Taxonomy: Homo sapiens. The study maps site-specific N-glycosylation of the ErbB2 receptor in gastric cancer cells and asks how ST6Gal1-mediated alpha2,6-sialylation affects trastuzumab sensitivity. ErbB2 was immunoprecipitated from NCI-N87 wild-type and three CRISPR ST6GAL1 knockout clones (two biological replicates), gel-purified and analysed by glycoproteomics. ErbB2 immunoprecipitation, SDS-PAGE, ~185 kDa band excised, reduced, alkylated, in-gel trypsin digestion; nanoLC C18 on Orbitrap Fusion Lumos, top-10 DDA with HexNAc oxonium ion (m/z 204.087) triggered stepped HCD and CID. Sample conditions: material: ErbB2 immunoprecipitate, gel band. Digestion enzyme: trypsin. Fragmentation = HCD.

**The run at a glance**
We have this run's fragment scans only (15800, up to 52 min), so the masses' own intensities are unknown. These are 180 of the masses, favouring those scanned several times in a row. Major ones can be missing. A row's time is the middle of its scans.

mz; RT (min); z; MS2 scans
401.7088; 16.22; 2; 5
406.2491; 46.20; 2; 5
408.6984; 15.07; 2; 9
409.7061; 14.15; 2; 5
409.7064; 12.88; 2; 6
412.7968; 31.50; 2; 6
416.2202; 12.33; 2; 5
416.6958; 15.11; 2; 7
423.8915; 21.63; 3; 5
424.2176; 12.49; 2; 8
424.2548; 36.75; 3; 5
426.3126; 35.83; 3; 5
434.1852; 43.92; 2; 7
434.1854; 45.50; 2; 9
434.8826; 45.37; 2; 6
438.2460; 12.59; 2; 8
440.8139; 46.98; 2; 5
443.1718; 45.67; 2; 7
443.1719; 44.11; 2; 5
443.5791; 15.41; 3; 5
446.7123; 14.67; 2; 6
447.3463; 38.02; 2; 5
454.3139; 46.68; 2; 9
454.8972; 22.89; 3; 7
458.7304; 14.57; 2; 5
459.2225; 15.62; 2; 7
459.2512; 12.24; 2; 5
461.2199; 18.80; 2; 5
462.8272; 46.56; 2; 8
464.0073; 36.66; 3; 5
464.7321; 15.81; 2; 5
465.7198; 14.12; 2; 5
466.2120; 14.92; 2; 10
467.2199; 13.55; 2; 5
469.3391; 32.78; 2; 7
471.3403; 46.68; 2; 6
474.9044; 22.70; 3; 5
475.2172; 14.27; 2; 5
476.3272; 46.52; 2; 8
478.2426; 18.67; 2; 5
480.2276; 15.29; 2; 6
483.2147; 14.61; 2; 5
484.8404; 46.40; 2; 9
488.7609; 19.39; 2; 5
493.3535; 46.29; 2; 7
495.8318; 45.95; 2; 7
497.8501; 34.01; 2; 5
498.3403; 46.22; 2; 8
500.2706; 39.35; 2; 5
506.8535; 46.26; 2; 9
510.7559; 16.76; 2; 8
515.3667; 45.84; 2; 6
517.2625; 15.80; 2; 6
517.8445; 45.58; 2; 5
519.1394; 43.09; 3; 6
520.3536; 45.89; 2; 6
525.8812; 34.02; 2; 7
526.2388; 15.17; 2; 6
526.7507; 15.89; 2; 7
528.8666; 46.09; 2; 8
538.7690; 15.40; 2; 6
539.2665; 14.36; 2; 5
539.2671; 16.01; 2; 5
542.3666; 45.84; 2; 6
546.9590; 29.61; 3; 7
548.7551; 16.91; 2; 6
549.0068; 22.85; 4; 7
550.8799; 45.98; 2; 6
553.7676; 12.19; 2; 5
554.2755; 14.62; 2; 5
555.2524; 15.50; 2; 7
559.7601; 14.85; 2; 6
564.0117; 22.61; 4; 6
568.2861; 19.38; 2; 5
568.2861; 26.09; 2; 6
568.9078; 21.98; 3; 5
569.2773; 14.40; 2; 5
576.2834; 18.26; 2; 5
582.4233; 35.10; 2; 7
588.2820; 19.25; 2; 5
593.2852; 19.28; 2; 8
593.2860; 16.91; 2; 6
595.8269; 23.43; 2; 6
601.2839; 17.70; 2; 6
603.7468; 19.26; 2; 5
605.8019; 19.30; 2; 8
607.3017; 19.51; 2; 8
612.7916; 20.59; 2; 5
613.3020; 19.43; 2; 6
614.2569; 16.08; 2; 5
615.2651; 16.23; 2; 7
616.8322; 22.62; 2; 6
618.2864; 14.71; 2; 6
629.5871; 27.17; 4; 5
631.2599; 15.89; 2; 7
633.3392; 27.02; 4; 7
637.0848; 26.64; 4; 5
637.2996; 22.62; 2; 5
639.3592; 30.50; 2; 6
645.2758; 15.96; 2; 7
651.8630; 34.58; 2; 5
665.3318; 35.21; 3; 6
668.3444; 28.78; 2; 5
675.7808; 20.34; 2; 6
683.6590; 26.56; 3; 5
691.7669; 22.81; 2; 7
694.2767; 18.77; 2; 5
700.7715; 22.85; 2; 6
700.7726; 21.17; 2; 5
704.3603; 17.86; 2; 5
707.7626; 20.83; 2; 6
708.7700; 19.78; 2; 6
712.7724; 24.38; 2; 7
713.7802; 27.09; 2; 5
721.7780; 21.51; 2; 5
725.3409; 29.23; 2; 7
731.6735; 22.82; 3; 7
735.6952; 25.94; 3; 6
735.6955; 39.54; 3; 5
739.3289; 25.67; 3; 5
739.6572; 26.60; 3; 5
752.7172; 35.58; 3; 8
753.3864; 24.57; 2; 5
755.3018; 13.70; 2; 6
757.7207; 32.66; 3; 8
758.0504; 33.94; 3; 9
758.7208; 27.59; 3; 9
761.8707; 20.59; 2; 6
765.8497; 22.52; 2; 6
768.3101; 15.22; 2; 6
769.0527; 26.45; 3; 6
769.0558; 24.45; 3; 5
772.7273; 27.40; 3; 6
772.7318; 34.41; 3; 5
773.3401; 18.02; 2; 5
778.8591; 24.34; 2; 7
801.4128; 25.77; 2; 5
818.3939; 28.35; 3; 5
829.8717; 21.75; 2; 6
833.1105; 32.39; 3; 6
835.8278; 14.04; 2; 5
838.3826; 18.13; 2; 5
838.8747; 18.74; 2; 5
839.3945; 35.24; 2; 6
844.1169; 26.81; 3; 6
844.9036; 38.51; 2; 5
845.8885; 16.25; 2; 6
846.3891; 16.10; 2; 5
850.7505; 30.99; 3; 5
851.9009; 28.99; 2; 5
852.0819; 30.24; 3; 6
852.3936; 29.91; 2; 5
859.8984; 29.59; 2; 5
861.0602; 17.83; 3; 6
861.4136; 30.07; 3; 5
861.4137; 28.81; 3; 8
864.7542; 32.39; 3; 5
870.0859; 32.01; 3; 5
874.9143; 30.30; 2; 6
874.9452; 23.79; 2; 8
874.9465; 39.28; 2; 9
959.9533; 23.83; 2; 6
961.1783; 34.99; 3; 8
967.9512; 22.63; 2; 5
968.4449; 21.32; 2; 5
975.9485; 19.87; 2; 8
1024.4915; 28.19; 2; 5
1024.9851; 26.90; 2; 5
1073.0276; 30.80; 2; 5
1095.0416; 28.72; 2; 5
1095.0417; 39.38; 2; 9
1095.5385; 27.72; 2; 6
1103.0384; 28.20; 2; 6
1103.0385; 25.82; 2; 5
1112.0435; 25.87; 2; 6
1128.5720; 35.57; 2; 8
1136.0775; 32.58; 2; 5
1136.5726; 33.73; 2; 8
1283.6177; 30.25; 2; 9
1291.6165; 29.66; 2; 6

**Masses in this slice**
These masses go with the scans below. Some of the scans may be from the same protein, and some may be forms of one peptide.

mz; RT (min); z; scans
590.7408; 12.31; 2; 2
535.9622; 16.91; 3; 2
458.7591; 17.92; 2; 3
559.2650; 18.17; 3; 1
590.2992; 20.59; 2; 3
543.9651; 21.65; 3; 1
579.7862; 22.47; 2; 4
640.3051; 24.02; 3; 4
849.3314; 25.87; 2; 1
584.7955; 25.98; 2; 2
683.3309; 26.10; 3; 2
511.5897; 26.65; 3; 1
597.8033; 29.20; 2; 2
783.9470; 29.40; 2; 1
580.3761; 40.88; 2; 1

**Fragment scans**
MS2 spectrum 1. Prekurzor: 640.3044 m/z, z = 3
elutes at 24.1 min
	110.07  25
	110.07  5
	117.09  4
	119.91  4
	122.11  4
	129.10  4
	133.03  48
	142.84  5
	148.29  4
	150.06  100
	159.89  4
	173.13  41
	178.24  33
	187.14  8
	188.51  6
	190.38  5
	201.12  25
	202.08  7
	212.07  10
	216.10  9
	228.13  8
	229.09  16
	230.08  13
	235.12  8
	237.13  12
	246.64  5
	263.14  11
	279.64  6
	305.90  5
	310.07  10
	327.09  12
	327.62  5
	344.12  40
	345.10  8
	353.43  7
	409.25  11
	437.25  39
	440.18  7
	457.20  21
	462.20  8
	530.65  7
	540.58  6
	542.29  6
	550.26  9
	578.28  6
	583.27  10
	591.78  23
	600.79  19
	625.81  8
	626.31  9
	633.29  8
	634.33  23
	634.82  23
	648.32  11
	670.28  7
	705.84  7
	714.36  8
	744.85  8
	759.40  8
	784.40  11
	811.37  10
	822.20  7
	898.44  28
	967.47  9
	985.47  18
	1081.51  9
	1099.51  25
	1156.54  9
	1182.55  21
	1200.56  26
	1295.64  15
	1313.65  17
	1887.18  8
Peptide call: SIVHPSYNSNTLNNDIM
How sure: 0.99
From: Serine protease 1 (PRSS1, P00760, Bos taurus), a common contaminant
Peak assignments: 110.07: imm. H, 150.06: y1, 173.13: a2, 201.12: b2, 202.08: int NS, 216.10: int NT, 228.13: int LN, 229.09: int NN, 230.08: int ND, 235.12: int HP, 237.13: int VH, 263.14: y2, 344.12: int NND, 409.25: a4, 437.25: b4, 457.20: int LNND, 462.20: int PSYN, 550.26: b10^2, 591.78: b11-H2O^2, 600.79: b11^2, 648.32: b12-H2O^2, 705.84: b13-NH3^2, 714.36: b13^2, 784.40: b7, 898.44: b8, 967.47: b9-H2O, 985.47: b9, 1081.51: b10-H2O, 1099.51: b10, 1182.55: b11-H2O, 1200.56: b11, 1295.64: b12-H2O, 1313.65: b12

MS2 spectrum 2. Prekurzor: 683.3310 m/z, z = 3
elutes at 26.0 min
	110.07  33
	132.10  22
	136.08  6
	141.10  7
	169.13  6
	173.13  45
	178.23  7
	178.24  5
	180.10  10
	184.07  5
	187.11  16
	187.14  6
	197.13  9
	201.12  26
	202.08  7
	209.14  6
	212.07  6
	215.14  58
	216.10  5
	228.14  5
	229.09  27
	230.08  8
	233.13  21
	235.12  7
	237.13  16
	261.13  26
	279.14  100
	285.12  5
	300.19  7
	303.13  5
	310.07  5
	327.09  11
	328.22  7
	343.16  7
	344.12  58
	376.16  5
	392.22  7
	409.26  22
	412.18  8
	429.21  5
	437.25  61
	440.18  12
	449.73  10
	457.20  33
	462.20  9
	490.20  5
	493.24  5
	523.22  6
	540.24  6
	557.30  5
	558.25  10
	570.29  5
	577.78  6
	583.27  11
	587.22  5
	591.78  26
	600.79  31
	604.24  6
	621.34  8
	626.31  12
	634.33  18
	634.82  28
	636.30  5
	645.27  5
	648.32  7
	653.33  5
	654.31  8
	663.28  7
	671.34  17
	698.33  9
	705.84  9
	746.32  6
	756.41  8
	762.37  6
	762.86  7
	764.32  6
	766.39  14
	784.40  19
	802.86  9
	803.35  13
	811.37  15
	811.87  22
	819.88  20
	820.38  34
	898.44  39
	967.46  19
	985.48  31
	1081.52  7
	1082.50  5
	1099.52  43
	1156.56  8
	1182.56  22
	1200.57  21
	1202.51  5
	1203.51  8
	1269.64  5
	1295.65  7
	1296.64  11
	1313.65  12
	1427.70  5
Against scan 1, the neutral mass is about 129.08 Da heavier. The peaks in common include that scan's b4, b7, b8, b9, b10, b11, b11^2 and b12. Moved by the same mass: that scan's y1 to 279.14 (y2 here), y2 to 392.22 (y3 here).
Peptide call: SIVHPSYNSNTLNNDIM[+15.9949]L
How sure: 0.99
From: Serine protease 1 (PRSS1, P00760, Bos taurus), a common contaminant
Peak assignments: 110.07: imm. H, 132.10: y1, 136.08: imm. Y, 173.13: a2, 184.07: int NS-H2O, 201.12: b2, 202.08: int NS, 209.14: int VH-CO, 215.14: y2-CH4SO, 216.10: int NT, 228.14: int LN, 229.09: int NN, 230.08: int ND, 235.12: int HP, 237.13: int VH, 261.13: y2-H2O, 279.14: y2, 285.12: int SNT-H2O, 300.19: b3, 303.13: int SNT, 328.22: y3-CH4SO, 343.16: int NDI, 344.12: int NND, 376.16: int DIM[+15.9949], 392.22: y3, 409.26: a4, 437.25: b4, 449.73: b8^2, 457.20: int LNND, 462.20: int PSYN, 490.20: int NDIM[+15.9949], 493.24: b9^2, 557.30: y5-CH4SO, 591.78: b11-H2O^2, 600.79: b11^2, 621.34: b6, 648.32: b12-H2O^2, 663.28: int PSYNSN, 671.34: y6-CH4SO, 705.84: b13-NH3^2, 756.41: a7, 762.37: b14-H2O^2, 762.86: b14-NH3^2, 766.39: b7-H2O, 784.40: b7, 819.88: b15-H2O^2, 820.38: b15-NH3^2, 898.44: b8, 967.46: b9-H2O, 985.48: b9, 1081.52: b10-H2O, 1082.50: b10-NH3, 1099.52: b10, 1182.56: b11-H2O, 1200.57: b11, 1295.65: b12-H2O, 1296.64: b12-H2O 13C, 1313.65: b12, 1427.70: b13

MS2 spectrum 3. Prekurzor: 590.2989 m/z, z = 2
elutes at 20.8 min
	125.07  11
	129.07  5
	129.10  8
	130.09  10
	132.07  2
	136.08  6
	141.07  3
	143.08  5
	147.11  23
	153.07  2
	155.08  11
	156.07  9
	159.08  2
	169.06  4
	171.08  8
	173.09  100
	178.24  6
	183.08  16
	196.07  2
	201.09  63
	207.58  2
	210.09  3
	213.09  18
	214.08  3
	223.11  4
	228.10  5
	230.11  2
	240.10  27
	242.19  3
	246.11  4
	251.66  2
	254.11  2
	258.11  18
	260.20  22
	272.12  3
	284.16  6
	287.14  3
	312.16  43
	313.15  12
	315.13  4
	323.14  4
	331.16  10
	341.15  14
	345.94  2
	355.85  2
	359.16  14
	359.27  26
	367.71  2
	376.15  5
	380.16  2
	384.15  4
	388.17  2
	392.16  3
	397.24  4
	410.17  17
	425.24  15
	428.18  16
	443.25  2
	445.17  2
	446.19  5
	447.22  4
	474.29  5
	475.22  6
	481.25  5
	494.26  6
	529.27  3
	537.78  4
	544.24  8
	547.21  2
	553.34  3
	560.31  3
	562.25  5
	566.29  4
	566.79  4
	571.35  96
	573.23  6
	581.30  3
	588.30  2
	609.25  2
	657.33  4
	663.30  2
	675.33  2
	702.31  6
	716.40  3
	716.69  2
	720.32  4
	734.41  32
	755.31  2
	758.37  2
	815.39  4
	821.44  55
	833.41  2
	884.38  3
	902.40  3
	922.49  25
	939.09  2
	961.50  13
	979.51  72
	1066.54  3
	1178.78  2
Peptide call: [+26.0157]-SSGTSYPDVLK
How sure: 0.85
From: Serine protease 1 (PRSS1, P00760, Bos taurus), a common contaminant
Peak assignments: 129.10: y1-H2O, 130.09: y1-NH3, 136.08: imm. Y, 141.07: int GT-H2O, 147.11: y1, 159.08: int GT, 173.09: a2, 183.08: b2-H2O, 201.09: b2, 213.09: int PD, 228.10: int SGT-H2O, 230.11: a3, 240.10: b3-H2O, 242.19: y2-H2O, 246.11: int SGT, 258.11: b3, 260.20: y2, 312.16: int PDV, 331.16: a4, 341.15: b4-H2O, 359.16: b4, 359.27: y3, 367.71: y6^2, 376.15: int YPD, 425.24: int PDVL, 428.18: b5-H2O, 446.19: b5, 474.29: y4, 475.22: int YPDV, 481.25: y9-H2O^2, 553.34: y5-H2O, 571.35: y5, 581.30: precursor-H2O^2, 609.25: b6, 716.40: y6-H2O, 734.41: y6, 821.44: y7, 902.40: b9-H2O, 922.49: y8, 961.50: y9-H2O, 979.51: y9, 1066.54: y10

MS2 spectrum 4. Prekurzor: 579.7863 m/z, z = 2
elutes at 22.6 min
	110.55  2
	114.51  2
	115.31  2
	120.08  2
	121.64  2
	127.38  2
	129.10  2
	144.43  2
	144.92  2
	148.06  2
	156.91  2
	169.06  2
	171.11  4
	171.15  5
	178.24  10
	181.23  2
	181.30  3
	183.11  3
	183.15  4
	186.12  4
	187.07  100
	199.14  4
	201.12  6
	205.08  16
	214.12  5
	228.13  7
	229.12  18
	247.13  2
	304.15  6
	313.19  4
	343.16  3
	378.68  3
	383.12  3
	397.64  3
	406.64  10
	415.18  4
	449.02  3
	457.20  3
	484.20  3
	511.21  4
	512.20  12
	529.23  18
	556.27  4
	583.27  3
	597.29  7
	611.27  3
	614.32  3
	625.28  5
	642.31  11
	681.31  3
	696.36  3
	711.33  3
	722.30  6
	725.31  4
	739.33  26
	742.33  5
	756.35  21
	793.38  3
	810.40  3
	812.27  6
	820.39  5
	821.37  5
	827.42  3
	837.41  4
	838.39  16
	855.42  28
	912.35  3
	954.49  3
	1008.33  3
Peptide call: LGEDNINVVEG
How sure: 0.99
From: Serine protease 1 (PRSS1, P00760, Bos taurus), a common contaminant
Peak assignments: 171.11: b2, 171.15: int VV-CO, 186.12: int NV-CO, 187.07: y2-H2O, 199.14: int VV, 201.12: int VE-CO, 205.08: y2, 214.12: int NV, 228.13: int NI, 229.12: int VE, 304.15: y3, 313.19: int NVV, 343.16: int DNI, 415.18: b4, 457.20: int DNIN, 511.21: b5-H2O, 512.20: b5-NH3, 529.23: b5, 614.32: a6, 625.28: b6-NH3, 642.31: b6, 739.33: b7-NH3, 756.35: b7, 827.42: a8, 837.41: b8-H2O, 838.39: b8-NH3, 855.42: b8, 954.49: b9

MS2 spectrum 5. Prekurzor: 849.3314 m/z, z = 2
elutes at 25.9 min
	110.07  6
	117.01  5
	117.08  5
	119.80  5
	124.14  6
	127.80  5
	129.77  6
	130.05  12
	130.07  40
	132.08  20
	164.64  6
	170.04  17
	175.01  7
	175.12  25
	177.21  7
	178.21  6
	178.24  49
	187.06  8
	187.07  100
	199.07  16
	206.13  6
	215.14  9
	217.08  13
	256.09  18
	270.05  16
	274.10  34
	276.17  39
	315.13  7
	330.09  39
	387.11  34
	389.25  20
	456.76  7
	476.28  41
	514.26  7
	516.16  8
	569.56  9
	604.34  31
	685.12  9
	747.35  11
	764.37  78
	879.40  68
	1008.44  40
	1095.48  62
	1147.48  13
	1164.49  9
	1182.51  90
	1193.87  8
Peptide call: C[+39.9949]WGESSEDC[+57.0215]QSLTR
How sure: 0.75
From: Receptor tyrosine-protein kinase erbB-2 (ERBB2, P04626), if the peptide is right
Peak assignments: 175.12: y1, 187.07: int GE, 199.07: int ES-H2O, 215.14: int LT, 217.08: int ES, 256.09: int GES-H2O, 274.10: int GES, 276.17: y2, 330.09: b2, 387.11: b3, 389.25: y3, 476.28: y4, 516.16: b4, 604.34: y5, 747.35: y6-NH3, 764.37: y6, 879.40: y7, 1008.44: y8, 1095.48: y9, 1164.49: y10-H2O, 1182.51: y10

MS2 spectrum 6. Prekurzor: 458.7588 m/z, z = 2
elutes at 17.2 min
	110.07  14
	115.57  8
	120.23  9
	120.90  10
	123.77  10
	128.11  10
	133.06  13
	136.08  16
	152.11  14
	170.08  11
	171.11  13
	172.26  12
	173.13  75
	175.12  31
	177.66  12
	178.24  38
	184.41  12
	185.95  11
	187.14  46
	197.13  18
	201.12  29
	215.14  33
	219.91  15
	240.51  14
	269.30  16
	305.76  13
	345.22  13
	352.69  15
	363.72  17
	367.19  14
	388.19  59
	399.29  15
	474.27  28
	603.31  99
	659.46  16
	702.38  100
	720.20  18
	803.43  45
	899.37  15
Peptide call: no peptide assigned

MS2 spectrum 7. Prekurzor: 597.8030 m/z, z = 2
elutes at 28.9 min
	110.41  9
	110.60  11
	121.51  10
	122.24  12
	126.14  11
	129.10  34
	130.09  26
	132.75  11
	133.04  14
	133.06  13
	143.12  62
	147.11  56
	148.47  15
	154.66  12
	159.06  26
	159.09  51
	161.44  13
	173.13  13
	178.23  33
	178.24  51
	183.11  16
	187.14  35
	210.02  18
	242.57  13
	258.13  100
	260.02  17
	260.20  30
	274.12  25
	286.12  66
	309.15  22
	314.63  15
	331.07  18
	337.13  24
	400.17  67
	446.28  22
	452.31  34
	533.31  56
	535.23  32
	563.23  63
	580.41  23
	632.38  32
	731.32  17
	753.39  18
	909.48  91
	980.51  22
Peptide call: [+26.0157]-VC[+57.0215]NYVSWIK
How sure: 0.90
From: Serine protease 1 (PRSS1, P00760, Bos taurus), a common contaminant
Peak assignments: 129.10: y1-H2O, 130.09: y1-NH3, 133.04: imm. C(cam), 147.11: y1, 159.09: imm. W, 258.13: a2, 260.20: y2, 274.12: int SW, 286.12: b2, 400.17: b3, 446.28: y3, 533.31: y4, 535.23: a4, 563.23: b4, 632.38: y5, 731.32: b6-H2O, 909.48: y7

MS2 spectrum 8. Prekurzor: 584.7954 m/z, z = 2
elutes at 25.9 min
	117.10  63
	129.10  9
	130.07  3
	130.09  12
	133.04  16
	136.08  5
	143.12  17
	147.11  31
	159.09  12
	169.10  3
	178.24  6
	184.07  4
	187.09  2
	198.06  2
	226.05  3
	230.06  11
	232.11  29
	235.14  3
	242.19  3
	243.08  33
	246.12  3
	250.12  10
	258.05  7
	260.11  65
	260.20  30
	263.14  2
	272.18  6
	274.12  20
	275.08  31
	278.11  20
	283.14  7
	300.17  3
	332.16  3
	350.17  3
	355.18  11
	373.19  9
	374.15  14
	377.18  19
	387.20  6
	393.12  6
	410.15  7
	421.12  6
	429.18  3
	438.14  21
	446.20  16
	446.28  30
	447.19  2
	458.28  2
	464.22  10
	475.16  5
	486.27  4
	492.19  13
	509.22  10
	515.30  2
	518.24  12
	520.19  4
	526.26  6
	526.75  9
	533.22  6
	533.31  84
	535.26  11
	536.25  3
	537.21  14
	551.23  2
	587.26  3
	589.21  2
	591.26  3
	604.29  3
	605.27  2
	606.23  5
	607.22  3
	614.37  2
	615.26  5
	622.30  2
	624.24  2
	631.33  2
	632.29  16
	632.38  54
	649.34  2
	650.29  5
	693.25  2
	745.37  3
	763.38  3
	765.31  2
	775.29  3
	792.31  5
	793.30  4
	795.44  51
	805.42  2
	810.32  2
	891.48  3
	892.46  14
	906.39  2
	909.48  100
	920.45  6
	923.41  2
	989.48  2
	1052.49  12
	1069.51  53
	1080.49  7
Compared with scan 7, the neutral mass is about 26.02 Da lighter. Shared peaks include scan 7's y1, y2, y3, y4, y5 and y7. Moved by the same mass: that scan's b2 to 260.11, b3 to 374.15, b4 to 537.21.
Peptide call: VC[+57.0215]NYVSWIK
How sure: 0.99
From: Serine protease 1 (PRSS1, P00760, Bos taurus), a common contaminant
Peak assignments: 129.10: y1-H2O, 130.09: y1-NH3, 133.04: imm. C(cam), 136.08: imm. Y, 147.11: y1, 159.09: imm. W, 232.11: a2, 235.14: int YV-CO, 242.19: y2-H2O, 246.12: int SW-CO, 250.12: int NY-CO, 260.11: b2, 260.20: y2, 263.14: int YV, 272.18: int WI-CO, 274.12: int SW, 275.08: int C[+57.0215]N, 278.11: int NY, 300.17: int WI, 332.16: int YVS-H2O, 350.17: int YVS, 355.18: int VSW-H2O, 373.19: int VSW, 374.15: b3, 377.18: int NYV, 387.20: int SWI, 438.14: int C[+57.0215]NY, 446.28: y3, 464.22: int NYVS, 486.27: int VSWI, 509.22: a4, 515.30: y4-H2O, 520.19: b4-NH3, 526.26: y8-H2O^2, 526.75: y8-NH3^2, 533.31: y4, 535.26: y8^2, 536.25: int YVSW, 537.21: b4, 614.37: y5-H2O, 632.38: y5, 795.44: y6, 891.48: y7-H2O, 892.46: y7-NH3, 909.48: y7, 1052.49: y8-NH3, 1069.51: y8

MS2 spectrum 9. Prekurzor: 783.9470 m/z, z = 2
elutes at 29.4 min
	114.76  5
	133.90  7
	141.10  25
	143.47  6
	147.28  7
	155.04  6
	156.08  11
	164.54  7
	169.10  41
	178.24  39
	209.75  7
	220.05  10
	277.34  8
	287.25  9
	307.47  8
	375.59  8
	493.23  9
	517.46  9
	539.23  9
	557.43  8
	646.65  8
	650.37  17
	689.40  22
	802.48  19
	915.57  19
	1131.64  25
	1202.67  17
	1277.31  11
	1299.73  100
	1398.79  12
Peptide call: APVPASELLASGVLSR
How sure: 0.90
From: Plectin (PLEC, Q15149)
Peak assignments: 141.10: a2, 169.10: b2, 650.37: y13^2, 689.40: y7, 802.48: y8, 915.57: y9, 1131.64: y11, 1202.67: y12, 1299.73: y13, 1398.79: y14

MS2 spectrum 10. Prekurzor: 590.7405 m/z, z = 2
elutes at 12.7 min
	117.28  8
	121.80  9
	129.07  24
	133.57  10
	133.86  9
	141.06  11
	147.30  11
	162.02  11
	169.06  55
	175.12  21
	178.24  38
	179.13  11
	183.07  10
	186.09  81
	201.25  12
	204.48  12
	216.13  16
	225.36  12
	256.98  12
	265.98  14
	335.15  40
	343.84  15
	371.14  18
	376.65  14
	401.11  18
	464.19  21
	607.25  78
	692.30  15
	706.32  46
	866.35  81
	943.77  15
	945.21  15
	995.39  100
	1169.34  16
Peptide call: GQEC[+57.0215]VE[+14.0157]EC[+57.0215]R
How sure: 0.90
From: Receptor tyrosine-protein kinase erbB-2 (ERBB2, P04626)
Peak assignments: 169.06: b2-NH3, 175.12: y1, 186.09: b2, 335.15: y2, 464.19: y3, 607.25: y4, 706.32: y5, 866.35: y6, 995.39: y7

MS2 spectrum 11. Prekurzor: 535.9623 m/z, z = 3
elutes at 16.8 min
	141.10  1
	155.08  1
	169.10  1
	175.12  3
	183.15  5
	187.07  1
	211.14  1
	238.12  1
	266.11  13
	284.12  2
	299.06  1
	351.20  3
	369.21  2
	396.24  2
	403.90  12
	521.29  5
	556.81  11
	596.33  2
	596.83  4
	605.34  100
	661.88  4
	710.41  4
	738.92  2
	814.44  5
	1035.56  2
Peptide call: EGPLPAARPAGATLER
How sure: 0.99
From: Receptor tyrosine-protein kinase erbB-2 (ERBB2, P04626)
Peak assignments: 141.10: int PA-CO, 155.08: int GP, 169.10: int PA, 175.12: y1, 183.15: int PL-CO, 187.07: b2, 211.14: int PL, 266.11: b3-H2O, 284.12: b3, 396.24: int PAAR, 521.29: y10^2, 556.81: y11^2, 596.33: y12-H2O^2, 596.83: y12-NH3^2, 605.34: y12^2, 661.88: y13^2, 710.41: y14^2, 738.92: y15^2, 814.44: y8

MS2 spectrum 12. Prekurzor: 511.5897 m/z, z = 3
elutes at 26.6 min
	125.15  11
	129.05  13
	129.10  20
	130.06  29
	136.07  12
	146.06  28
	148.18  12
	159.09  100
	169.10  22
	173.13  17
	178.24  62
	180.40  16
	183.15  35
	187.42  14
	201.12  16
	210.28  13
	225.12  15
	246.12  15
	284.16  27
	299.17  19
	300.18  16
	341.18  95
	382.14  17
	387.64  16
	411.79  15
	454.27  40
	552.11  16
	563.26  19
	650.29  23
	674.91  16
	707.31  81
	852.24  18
Peptide call: [+42.0106]-LQGIVSWGSGC[+57.0215]AQK
How sure: 0.40
From: Serine protease 1 (PRSS1, P00760, Bos taurus), a common contaminant, if the peptide is right
Peak assignments: 129.10: y1-H2O, 159.09: imm. W, 284.16: b2, 299.17: int QGI, 341.18: b3, 454.27: b4, 563.26: y5, 650.29: y6, 707.31: y7

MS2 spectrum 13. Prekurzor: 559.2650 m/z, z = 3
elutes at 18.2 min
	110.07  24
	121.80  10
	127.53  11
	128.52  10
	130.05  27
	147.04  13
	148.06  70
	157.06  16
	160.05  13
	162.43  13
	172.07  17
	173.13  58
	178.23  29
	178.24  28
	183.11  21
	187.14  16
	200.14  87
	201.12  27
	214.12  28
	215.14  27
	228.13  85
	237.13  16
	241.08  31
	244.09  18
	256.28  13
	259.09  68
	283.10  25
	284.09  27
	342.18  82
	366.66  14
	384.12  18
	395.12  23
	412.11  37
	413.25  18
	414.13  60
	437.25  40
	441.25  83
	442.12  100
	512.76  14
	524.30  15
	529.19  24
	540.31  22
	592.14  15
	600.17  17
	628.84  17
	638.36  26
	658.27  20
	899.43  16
Peptide call: no peptide assigned

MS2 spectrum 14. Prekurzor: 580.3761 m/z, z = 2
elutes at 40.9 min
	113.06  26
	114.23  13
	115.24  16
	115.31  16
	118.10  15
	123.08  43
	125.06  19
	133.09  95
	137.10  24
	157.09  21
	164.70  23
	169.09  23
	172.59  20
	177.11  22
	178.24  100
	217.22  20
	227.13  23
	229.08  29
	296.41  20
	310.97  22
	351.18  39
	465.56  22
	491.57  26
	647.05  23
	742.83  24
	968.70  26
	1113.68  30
Peptide call: not identified

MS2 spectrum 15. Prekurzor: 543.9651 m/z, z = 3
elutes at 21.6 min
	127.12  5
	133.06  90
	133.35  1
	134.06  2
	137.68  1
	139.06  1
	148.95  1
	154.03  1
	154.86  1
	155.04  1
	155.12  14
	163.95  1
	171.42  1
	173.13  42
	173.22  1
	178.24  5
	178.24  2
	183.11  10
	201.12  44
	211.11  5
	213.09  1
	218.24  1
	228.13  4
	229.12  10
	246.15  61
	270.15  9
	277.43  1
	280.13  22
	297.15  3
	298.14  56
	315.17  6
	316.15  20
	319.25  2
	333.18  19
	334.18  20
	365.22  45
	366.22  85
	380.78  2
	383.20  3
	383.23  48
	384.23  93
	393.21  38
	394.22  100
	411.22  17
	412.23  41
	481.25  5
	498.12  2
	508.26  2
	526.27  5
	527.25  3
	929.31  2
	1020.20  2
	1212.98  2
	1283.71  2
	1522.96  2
Peptide call: none found

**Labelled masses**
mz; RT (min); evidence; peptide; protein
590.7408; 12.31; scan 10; GQEC[+57.0215]VE[+14.0157]EC[+57.0215]R; ERBB2
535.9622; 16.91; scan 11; EGPLPAARPAGATLER; ERBB2
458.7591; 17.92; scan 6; unlabelled; -
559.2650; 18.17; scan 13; unlabelled; -
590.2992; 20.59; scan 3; [+26.0157]-SSGTSYPDVLK; PRSS1 of Bos taurus, a contaminant
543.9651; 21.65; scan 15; unlabelled; -
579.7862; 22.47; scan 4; LGEDNINVVEG; PRSS1 of Bos taurus, a contaminant
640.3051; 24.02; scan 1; SIVHPSYNSNTLNNDIM; PRSS1 of Bos taurus, a contaminant
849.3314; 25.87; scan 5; C[+39.9949]WGESSEDC[+57.0215]QSLTR (uncertain); ERBB2, if the peptide is right
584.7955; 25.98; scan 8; VC[+57.0215]NYVSWIK; PRSS1 of Bos taurus, a contaminant
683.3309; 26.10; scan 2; SIVHPSYNSNTLNNDIM[+15.9949]L; PRSS1 of Bos taurus, a contaminant
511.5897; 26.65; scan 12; [+42.0106]-LQGIVSWGSGC[+57.0215]AQK (only a guess); PRSS1 of Bos taurus, a contaminant, if the peptide is right
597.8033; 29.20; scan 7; [+26.0157]-VC[+57.0215]NYVSWIK; PRSS1 of Bos taurus, a contaminant
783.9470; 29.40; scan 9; APVPASELLASGVLSR; PLEC
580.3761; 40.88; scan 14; unlabelled; -

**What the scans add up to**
- Scans 1, 2, 3, 4, 7 and 8: 5 peptides of Serine protease 1 (PRSS1, P00760, Bos taurus), a common contaminant. These scans cover residues 73-83, 93-110, 149-159 and 232-240 of its 246 residues. Scan 12 may belong here too.
- Scans 10 and 11: 2 peptides of Receptor tyrosine-protein kinase erbB-2 (ERBB2, P04626). These scans cover residues 537-545 and 1154-1169 of its 1255 residues. Scan 5 may belong here too.